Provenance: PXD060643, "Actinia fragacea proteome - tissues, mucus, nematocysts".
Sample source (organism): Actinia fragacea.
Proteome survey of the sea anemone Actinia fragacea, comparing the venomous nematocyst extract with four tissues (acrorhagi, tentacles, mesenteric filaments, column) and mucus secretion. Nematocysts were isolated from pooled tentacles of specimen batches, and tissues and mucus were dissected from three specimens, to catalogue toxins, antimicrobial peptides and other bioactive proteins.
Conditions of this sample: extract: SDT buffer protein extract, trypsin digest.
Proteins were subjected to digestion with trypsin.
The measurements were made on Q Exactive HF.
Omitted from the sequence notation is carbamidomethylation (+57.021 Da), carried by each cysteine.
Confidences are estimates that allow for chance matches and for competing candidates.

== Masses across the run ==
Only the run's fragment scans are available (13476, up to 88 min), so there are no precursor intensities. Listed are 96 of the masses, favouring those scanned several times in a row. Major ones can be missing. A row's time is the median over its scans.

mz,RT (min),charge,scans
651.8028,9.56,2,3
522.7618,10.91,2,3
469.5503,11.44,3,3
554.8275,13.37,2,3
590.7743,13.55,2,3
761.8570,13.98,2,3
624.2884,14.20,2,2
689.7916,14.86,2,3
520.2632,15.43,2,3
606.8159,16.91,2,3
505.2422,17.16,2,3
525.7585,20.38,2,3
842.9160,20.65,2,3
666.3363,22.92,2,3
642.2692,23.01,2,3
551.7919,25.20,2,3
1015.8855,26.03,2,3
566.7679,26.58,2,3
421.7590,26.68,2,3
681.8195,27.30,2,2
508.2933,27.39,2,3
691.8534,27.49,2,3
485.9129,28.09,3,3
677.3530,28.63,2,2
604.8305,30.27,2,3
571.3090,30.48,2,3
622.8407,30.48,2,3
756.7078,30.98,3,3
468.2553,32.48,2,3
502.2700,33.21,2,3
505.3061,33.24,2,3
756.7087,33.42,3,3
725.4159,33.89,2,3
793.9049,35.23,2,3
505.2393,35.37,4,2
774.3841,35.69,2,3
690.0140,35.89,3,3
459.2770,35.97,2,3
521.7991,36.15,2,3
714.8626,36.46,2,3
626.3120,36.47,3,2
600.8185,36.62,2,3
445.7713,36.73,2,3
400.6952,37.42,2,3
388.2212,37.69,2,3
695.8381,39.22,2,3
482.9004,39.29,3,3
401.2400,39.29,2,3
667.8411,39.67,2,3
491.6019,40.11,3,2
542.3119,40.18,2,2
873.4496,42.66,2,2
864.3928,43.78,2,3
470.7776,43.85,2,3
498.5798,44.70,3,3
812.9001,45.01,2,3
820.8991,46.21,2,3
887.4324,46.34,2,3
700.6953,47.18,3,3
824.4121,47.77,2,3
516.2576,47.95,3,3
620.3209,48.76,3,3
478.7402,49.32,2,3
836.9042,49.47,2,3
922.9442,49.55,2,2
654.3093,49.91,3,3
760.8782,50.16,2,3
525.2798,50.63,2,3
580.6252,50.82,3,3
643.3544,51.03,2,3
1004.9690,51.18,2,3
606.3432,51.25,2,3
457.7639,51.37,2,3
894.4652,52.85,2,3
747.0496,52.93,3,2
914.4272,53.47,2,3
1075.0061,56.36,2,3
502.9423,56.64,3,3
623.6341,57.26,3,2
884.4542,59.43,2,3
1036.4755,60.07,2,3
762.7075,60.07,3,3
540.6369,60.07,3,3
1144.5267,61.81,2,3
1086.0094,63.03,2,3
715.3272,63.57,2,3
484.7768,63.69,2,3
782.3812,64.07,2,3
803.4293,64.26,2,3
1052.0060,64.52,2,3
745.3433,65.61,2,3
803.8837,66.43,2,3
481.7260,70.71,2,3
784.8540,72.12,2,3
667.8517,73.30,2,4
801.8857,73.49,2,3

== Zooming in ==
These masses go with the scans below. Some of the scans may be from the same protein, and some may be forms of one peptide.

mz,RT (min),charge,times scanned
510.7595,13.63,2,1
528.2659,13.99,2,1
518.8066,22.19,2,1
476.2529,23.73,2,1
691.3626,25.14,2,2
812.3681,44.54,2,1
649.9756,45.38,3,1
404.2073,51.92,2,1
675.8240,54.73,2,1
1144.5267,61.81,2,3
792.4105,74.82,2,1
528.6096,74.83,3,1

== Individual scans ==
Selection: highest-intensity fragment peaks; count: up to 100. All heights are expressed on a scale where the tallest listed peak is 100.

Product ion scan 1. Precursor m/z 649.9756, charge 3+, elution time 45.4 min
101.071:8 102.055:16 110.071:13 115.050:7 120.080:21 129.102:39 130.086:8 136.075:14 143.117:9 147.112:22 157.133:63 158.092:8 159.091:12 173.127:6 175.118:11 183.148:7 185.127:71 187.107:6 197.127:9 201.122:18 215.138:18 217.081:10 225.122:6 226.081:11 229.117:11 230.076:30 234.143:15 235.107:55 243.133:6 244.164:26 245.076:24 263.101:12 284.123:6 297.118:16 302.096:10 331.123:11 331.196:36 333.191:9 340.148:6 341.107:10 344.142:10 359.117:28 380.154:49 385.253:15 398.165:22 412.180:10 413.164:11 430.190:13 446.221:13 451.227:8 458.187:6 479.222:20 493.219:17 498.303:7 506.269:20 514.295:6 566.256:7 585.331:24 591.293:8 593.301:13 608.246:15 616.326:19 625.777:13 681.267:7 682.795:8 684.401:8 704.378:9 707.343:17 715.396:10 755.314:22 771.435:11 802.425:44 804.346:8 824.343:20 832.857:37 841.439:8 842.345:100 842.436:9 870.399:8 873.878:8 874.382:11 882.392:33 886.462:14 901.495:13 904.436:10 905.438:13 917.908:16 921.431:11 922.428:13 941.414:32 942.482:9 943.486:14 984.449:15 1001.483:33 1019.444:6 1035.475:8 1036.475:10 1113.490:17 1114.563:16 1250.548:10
Call: LAVGGWNHENYNSPFSR (confident, 99%)
Labelled peaks: 175.118: y1, 506.269: y4, 593.301: y5, 707.343: y6, 870.399: y7, 984.449: y8, 1113.490: y9, 1250.548: y10, 625.777: y10^2, 682.795: y11^2, 804.346: y13^2, 832.857: y14^2, 882.392: y15^2, 917.908: y16^2, 185.127: b2, 158.092: y1-17, 824.343: y14-17^2, 873.878: y15-17^2, 157.133: a2, 102.055: Imm-E, 110.071: Imm-H, 120.080: Imm-F, 136.075: Imm-Y, 159.091: Imm-W, 874.382: y15-17^2 M+1

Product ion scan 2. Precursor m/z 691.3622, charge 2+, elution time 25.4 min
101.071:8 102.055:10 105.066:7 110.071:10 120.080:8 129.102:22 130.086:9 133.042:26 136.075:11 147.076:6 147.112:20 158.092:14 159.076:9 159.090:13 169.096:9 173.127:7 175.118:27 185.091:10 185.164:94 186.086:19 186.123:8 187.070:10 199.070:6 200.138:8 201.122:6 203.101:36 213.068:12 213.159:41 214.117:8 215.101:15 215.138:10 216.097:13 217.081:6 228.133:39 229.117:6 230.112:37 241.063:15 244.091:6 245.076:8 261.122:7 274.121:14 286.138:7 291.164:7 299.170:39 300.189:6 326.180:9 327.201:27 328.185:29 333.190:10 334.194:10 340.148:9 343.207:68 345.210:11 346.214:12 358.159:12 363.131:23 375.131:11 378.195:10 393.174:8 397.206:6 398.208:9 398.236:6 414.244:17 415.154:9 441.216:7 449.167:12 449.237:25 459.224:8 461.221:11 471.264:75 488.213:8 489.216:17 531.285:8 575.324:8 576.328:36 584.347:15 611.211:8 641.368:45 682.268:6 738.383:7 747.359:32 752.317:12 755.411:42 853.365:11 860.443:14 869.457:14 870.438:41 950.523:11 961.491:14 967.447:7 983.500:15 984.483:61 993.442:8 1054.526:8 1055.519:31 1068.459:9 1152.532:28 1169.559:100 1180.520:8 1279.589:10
Call: LVNANDNGLGAPAR (confident, 99%)
Labelled peaks: 175.118: y1, 343.207: y3, 414.244: y4, 471.264: y5, 584.347: y6, 641.368: y7, 755.411: y8, 870.438: y9, 984.483: y10, 1055.519: y11, 1169.559: y12, 213.159: b2, 327.201: b3, 398.236: b4, 158.092: y1-17, 326.180: y3-17, 738.383: y8-17, 967.447: y10-17, 1152.532: y12-17, 185.164: a2, 169.096: int AP, 186.086: int NA, 186.123: int VN-28, 214.117: int VN, 228.133: int GLG, 299.170: int GLGA, 415.154: int NAND

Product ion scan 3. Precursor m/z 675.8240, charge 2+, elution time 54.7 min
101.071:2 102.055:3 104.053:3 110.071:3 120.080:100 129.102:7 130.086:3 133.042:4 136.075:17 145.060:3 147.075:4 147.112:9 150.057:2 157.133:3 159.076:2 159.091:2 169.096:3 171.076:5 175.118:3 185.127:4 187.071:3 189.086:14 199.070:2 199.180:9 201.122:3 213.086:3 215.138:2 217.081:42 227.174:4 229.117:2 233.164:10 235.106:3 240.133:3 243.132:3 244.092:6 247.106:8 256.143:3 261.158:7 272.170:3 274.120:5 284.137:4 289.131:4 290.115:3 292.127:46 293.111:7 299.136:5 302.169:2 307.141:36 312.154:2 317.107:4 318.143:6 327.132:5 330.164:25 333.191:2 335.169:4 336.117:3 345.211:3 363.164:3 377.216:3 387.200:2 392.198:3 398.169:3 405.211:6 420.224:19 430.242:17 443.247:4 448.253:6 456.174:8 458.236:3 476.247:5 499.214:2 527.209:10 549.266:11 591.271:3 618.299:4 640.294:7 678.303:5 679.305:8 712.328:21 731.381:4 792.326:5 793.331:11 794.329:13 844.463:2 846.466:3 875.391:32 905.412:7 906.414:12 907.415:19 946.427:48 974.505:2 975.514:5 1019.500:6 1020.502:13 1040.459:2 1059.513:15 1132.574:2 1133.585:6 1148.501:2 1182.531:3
Call: SGFLAYYEICK (confident, 99%)
Labelled peaks: 147.112: y1, 307.141: y2, 420.224: y3, 549.266: y4, 712.328: y5, 875.391: y6, 946.427: y7, 1059.513: y8, 145.060: b2, 292.127: b3, 405.211: b4, 476.247: b5, 129.102: y1-18, 130.086: y1-17, 289.131: y2-18, 290.115: y2-17, 274.120: b3-18, 387.200: b4-18, 458.236: b5-18, 377.216: a4, 448.253: a5, 157.133: int LA-28, 185.127: int LA, 215.138: int EI-28, 233.164: int FL-28, 235.106: int AY, 243.132: int EI, 261.158: int FL, 293.111: int YE, 299.136: int YY-28, 327.132: int YY, 398.169: int AYY, 456.174: int YYE, 527.209: int AYYE, 102.055: Imm-E, 120.080: Imm-F, 133.042: Imm-C(cam), 136.075: Imm-Y

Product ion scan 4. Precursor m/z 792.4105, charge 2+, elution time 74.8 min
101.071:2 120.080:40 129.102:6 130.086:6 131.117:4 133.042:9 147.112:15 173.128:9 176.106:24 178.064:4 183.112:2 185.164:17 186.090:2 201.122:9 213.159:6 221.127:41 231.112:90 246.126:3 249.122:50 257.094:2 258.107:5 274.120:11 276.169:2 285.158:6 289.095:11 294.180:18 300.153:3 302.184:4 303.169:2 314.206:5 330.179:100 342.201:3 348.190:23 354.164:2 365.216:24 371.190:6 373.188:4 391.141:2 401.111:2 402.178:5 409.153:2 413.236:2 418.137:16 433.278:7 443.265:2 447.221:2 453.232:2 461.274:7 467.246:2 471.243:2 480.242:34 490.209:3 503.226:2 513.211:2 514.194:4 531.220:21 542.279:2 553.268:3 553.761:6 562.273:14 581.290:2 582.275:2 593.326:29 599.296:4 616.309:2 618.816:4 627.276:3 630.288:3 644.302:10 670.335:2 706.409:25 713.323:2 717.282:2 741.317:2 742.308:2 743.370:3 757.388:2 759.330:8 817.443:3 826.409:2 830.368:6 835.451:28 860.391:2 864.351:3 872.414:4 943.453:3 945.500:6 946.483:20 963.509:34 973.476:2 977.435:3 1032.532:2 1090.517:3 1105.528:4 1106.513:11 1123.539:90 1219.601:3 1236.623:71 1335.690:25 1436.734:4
Call: FTVLCQELLDAFK (confident, 99%)
Labelled peaks: 147.112: y1, 294.180: y2, 365.216: y3, 480.242: y4, 593.326: y5, 706.409: y6, 835.451: y7, 963.509: y8, 1123.539: y9, 562.273: y9^2, 1236.623: y10, 618.816: y10^2, 1335.690: y11, 1436.734: y12, 249.122: b2, 348.190: b3, 461.274: b4, 1219.601: b10, 129.102: y1-18, 130.086: y1-17, 276.169: y2-18, 817.443: y7-18, 945.500: y8-18, 946.483: y8-17, 1105.528: y9-18, 1106.513: y9-17, 553.268: y9-18^2, 553.761: y9-17^2, 231.112: b2-18, 330.179: b3-18, 443.265: b4-18, 860.391: b7-18, 973.476: b8-18, 221.127: a2, 433.278: a4, 173.128: int TV-28, 183.112: int TV-18, 185.164: int VL-28, 201.122: int TV, 213.159: int VL, 246.126: int LC-28, 258.107: int QE, 274.120: int LC, 289.095: int CQ, 300.153: int LDA, 314.206: int TVL, 342.201: int LLD, 371.190: int QEL, 373.188: int VLC, 402.178: int LCQ, 413.236: int LLDA, 418.137: int CQE, 447.221: int LDAF, 471.243: int ELLD, 531.220: int LCQE, 101.071: Imm-Q, 120.080: Imm-F, 133.042: Imm-C(cam)

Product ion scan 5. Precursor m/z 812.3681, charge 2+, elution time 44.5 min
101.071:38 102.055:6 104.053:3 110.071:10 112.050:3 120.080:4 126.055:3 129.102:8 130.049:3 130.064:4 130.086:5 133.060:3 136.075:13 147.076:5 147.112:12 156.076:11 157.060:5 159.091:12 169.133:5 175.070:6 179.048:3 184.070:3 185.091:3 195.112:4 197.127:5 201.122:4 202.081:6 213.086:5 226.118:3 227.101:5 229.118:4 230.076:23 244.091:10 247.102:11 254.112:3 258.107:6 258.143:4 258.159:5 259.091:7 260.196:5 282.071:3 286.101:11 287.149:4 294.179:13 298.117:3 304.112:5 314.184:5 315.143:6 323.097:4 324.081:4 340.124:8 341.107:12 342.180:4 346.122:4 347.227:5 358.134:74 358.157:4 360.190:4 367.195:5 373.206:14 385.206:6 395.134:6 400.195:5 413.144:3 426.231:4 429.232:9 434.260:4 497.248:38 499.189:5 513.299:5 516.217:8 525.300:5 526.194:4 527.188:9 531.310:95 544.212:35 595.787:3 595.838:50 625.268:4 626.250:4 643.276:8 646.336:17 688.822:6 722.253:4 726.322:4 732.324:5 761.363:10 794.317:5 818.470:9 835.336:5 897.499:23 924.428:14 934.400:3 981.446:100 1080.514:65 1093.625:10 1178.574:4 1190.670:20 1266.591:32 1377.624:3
Call: NDQWVGYDDPSSLK (confident, 99%)
Labelled peaks: 147.112: y1, 260.196: y2, 347.227: y3, 434.260: y4, 531.310: y5, 646.336: y6, 761.363: y7, 924.428: y8, 981.446: y9, 1080.514: y10, 1266.591: y11, 230.076: b2, 358.134: b3, 544.212: b4, 643.276: b5, 129.102: y1-18, 130.086: y1-17, 513.299: y5-18, 1377.624: y12-17, 688.822: y12-18^2, 340.124: b3-18, 341.107: b3-17, 527.188: b4-17, 625.268: b5-18, 626.250: b5-17, 202.081: a2, 516.217: a4, 147.076: int SS-28, 157.060: int SS-18, 175.070: int SS, 185.091: int PS, 201.122: int SL, 213.086: int DP, 244.091: int DQ, 287.149: int QW-28, 315.143: int QW, 385.206: int PSSL, 101.071: Imm-Q, 136.075: Imm-Y, 159.091: Imm-W

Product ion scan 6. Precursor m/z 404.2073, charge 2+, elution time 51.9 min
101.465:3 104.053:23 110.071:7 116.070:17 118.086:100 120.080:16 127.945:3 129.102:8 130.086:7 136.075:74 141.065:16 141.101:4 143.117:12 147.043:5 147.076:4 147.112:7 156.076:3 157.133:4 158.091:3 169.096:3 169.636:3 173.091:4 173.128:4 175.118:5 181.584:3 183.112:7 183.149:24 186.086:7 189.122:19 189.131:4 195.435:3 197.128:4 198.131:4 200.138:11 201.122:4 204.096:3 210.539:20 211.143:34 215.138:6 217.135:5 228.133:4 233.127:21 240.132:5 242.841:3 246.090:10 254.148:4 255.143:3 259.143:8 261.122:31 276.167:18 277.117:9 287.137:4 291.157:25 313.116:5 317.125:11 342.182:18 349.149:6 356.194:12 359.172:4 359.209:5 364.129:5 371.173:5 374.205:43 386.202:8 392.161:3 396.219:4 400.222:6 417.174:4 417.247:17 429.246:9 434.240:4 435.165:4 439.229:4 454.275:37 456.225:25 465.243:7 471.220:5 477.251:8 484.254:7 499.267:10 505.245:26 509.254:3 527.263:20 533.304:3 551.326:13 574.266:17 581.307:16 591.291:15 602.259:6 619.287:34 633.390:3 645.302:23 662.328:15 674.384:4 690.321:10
Call: YPLMNAV (fairly confident, 90%)
Labelled peaks: 118.086: y1, 189.122: y2, 261.122: b2, 374.205: b3, 505.245: b4, 619.287: b5, 690.321: b6, 417.174: y4-17, 356.194: b3-18, 602.259: b5-17, 233.127: a2, 477.251: a4, 591.291: a5, 662.328: a6, 317.125: int MNA, 342.182: int PLM, 359.172: int LMN, 456.225: int PLMN, 527.263: int PLMNA, 104.053: Imm-M, 136.075: Imm-Y

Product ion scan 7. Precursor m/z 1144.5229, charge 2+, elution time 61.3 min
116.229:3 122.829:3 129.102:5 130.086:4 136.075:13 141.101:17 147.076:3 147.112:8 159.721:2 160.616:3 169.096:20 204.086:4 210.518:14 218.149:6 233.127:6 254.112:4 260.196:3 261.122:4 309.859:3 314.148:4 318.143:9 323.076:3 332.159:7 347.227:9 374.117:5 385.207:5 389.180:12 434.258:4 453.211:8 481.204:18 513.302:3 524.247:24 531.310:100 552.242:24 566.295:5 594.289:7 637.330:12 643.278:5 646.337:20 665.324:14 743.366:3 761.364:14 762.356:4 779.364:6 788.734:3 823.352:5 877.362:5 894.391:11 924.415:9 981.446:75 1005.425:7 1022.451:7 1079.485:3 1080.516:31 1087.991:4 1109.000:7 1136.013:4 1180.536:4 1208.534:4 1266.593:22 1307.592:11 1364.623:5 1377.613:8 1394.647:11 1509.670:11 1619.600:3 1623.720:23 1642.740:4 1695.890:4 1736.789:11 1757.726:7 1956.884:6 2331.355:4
Call: not identified

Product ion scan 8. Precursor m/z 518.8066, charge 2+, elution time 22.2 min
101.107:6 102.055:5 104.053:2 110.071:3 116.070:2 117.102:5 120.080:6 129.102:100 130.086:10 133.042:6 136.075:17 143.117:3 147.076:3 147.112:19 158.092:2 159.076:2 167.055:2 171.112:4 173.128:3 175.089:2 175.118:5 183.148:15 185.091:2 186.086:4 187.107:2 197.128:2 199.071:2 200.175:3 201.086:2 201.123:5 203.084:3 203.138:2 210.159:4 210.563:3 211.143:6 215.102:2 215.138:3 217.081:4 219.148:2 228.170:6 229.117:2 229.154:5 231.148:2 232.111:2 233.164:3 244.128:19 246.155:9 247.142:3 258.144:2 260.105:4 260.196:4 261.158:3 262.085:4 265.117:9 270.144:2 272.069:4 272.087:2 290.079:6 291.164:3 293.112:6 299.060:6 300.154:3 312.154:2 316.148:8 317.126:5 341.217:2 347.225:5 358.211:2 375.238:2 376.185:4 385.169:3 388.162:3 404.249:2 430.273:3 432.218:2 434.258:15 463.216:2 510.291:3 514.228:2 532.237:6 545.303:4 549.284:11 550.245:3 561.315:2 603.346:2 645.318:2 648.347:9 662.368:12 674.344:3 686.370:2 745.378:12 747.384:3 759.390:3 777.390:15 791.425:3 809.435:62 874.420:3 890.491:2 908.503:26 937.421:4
Call: KVFIDSSIK (confident, 99%)
Labelled peaks: 147.112: y1, 260.196: y2, 347.225: y3, 434.258: y4, 549.284: y5, 662.368: y6, 809.435: y7, 908.503: y8, 228.170: b2, 375.238: b3, 603.346: b5, 890.491: b8, 129.102: y1-18, 130.086: y1-17, 791.425: y7-18, 210.159: b2-18, 211.143: b2-17, 358.211: b3-17, 101.107: a1, 200.175: a2, 510.291: prec-17^2, 316.148: int IDS, 376.185: int FID, 463.216: int FIDS, 120.080: Imm-F

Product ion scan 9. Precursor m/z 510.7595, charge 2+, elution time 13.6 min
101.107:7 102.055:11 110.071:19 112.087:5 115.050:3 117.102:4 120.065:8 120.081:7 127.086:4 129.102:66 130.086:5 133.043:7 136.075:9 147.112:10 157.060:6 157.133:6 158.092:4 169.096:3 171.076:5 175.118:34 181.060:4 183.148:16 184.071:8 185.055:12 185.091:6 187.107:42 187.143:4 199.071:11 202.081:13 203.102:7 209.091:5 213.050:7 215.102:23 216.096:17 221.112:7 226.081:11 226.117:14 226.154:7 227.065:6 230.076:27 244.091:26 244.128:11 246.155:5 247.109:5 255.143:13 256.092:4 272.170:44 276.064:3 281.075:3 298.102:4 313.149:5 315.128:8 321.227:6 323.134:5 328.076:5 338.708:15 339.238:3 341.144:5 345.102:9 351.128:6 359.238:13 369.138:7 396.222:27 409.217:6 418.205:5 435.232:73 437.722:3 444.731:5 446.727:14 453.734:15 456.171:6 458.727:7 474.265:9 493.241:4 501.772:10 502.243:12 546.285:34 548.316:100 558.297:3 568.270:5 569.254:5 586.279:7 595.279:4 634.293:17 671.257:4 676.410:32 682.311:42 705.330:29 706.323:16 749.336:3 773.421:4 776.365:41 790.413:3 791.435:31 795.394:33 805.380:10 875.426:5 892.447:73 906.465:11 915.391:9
Call: NDDKLYPR (confident, 99%)
Labelled peaks: 175.118: y1, 272.170: y2, 435.232: y3, 548.316: y4, 676.410: y5, 338.708: y5^2, 791.435: y6, 396.222: y6^2, 906.465: y7, 453.734: y7^2, 230.076: b2, 345.102: b3, 586.279: b5, 749.336: b6, 158.092: y1-17, 255.143: y2-17, 418.205: y3-17, 773.421: y6-18, 444.731: y7-18^2, 213.050: b2-17, 328.076: b3-17, 456.171: b4-17, 568.270: b5-18, 569.254: b5-17, 202.081: a2, 502.243: prec-17^2, 101.107: Imm-K, 112.087: Imm-R-17, 136.075: Imm-Y

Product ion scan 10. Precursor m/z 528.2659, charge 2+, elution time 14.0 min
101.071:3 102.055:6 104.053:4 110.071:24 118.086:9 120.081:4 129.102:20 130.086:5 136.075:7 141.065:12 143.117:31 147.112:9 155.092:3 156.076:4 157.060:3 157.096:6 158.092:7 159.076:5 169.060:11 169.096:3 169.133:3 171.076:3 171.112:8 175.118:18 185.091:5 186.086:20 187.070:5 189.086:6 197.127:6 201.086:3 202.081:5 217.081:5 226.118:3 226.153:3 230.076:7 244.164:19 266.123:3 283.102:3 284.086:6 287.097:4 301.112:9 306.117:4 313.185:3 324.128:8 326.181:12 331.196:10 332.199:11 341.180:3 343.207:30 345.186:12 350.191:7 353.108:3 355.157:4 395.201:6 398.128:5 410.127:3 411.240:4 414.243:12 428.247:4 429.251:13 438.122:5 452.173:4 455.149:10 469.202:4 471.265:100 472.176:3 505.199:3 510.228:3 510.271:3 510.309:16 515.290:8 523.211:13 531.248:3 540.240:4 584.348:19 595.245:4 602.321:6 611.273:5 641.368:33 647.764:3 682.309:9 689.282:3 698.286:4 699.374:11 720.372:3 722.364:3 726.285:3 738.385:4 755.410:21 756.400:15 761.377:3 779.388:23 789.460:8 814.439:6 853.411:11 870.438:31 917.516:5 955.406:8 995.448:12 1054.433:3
Relative to scan 2, the neutral mass is about 326.19 Da lighter. Recurring here: that scan's y1, y3, y4, y5, y6, y7, y8 and y9.
Call: ANDNGLGAPAR (confident, 99%)
Labelled peaks: 175.118: y1, 343.207: y3, 414.243: y4, 471.265: y5, 584.348: y6, 641.368: y7, 755.410: y8, 870.438: y9, 186.086: b2, 301.112: b3, 472.176: b5, 326.181: y3-17, 738.385: y8-17, 853.411: y9-17, 169.060: b2-17, 283.102: b3-18, 284.086: b3-17, 398.128: b4-17, 455.149: b5-17, 158.092: a2, 143.117: int GL-28, 169.096: int AP, 171.112: int GL, 202.081: int ND-28, 226.118: int GAP, 230.076: int ND, 287.097: int DNG

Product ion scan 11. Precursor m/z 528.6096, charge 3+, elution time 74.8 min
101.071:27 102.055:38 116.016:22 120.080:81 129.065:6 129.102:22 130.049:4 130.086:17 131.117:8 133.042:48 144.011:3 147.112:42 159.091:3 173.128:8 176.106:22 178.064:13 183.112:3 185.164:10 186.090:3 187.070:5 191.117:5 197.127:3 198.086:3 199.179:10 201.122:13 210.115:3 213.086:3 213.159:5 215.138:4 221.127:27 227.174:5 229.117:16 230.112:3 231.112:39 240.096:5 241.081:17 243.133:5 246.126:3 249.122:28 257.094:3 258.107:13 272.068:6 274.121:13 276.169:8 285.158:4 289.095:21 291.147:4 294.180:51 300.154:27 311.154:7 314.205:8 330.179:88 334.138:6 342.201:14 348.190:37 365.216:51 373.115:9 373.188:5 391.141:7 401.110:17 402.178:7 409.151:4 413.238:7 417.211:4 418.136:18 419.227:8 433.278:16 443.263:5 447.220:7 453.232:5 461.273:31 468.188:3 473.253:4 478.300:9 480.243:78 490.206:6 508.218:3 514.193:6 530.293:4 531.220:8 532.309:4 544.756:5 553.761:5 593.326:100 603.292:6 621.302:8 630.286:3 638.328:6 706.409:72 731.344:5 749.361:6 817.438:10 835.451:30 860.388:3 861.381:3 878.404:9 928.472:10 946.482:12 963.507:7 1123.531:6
Same neutral mass as scan 4, in a different charge state and at about the same time. The peaks in common include scan 4's y2, y3, y4, y5, y6, y7, y8 and y9.
Call: FTVLCQELLDAFK (confident, 99%)
Labelled peaks: 147.112: y1, 294.180: y2, 365.216: y3, 183.112: y3^2, 480.243: y4, 593.326: y5, 706.409: y6, 835.451: y7, 963.507: y8, 1123.531: y9, 249.122: b2, 348.190: b3, 461.273: b4, 621.302: b5, 749.361: b6, 878.404: b7, 129.102: y1-18, 130.086: y1-17, 276.169: y2-18, 817.438: y7-18, 946.482: y8-17, 473.253: y8-18^2, 553.761: y9-17^2, 231.112: b2-18, 330.179: b3-18, 443.263: b4-18, 603.292: b5-18, 731.344: b6-18, 860.388: b7-18, 861.381: b7-17, 221.127: a2, 433.278: a4, 173.128: int TV-28, 185.164: int VL-28, 187.070: int DA, 199.179: int LL-28, 201.122: int TV, 213.159: int VL, 215.138: int EL-28, 227.174: int LL, 229.117: int LD, 230.112: int QE-28, 240.096: int QE-18, 243.133: int EL, 246.126: int LC-28, 258.107: int QE, 274.121: int LC, 289.095: int CQ, 300.154: int LDA, 314.205: int TVL, 334.138: int DAF, 342.201: int LLD, 373.188: int VLC, 402.178: int LCQ, 413.238: int LLDA, 418.136: int CQE, 447.220: int LDAF, 531.220: int LCQE, 101.071: Imm-Q, 102.055: Imm-E, 120.080: Imm-F, 133.042: Imm-C(cam)

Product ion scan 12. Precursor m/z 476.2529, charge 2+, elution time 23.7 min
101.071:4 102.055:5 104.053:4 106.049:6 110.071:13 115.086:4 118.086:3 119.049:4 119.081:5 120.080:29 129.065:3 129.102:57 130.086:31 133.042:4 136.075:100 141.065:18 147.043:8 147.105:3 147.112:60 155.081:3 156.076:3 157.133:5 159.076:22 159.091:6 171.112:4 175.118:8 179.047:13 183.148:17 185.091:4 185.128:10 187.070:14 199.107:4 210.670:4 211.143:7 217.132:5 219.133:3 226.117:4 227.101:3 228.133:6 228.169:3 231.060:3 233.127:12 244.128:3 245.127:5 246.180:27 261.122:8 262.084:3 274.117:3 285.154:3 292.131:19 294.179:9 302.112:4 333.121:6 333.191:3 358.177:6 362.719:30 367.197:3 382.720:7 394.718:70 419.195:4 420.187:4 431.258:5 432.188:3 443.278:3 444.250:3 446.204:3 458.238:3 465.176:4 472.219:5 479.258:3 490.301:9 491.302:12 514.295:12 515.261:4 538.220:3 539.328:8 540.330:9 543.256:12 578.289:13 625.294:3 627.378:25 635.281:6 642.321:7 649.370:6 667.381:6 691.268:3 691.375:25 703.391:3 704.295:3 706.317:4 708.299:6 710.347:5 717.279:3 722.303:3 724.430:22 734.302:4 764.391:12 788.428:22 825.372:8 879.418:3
Call: YPLM[Oxidation]NAVK (confident, 99%)
Labelled peaks: 147.112: y1, 246.180: y2, 431.258: y4, 578.289: y5, 691.375: y6, 788.428: y7, 394.718: y7^2, 261.122: b2, 635.281: b5, 706.317: b6, 129.102: y1-18, 130.086: y1-17, 228.169: y2-18, 514.295: y5-64, 627.378: y6-64, 724.430: y7-64, 362.719: y7-64^2, 642.321: b6-64, 233.127: a2, 444.250: prec-64^2, 285.154: int NAV, 333.121: int M[Oxidation]NA, 358.177: int PLM[Oxidation], 432.188: int M[Oxidation]NAV, 446.204: int LM[Oxidation]NA, 472.219: int PLM[Oxidation]N, 543.256: int PLM[Oxidation]NA, 104.053: Imm-M, 136.075: Imm-Y

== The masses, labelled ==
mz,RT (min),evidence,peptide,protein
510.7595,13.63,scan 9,NDDKLYPR,Acidic mammalian chitinase-like (A0A6P8J1N3)
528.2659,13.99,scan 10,ANDNGLGAPAR,Acidic mammalian chitinase-like (A0A6P8J1N3)
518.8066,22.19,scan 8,KVFIDSSIK,Acidic mammalian chitinase-like (A0A6P8J1N3)
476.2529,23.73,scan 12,YPLM[Oxidation]NAVK,Acidic mammalian chitinase-like (A0A6P8J1N3)
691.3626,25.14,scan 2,LVNANDNGLGAPAR,Acidic mammalian chitinase-like (A0A6P8J1N3)
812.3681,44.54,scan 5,NDQWVGYDDPSSLK,Acidic mammalian chitinase-like (A0A6P8J1N3)
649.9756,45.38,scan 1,LAVGGWNHENYNSPFSR,Acidic mammalian chitinase-like (A0A6P8J1N3)
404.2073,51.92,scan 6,YPLMNAV,Acidic mammalian chitinase-like (A0A6P8J1N3)
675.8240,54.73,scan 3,SGFLAYYEICK,Acidic mammalian chitinase-like (A0A6P8J1N3)
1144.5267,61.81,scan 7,unlabelled,-
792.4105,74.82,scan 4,FTVLCQELLDAFK,Acidic mammalian chitinase-like (A0A6P8J1N3)
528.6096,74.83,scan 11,FTVLCQELLDAFK,Acidic mammalian chitinase-like (A0A6P8J1N3)

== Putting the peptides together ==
- Scans 1, 2, 3, 4, 5, 6, 8, 9, 10, 11 and 12: 10 peptides of Acidic mammalian chitinase-like (LOC116307680, A0A6P8J1N3, Actinia tenebrosa). These scans cover residues 70-77, 92-108, 117-125, 158-170, 271-284, 296-306, 327-340 and 375-382 of its 453 residues.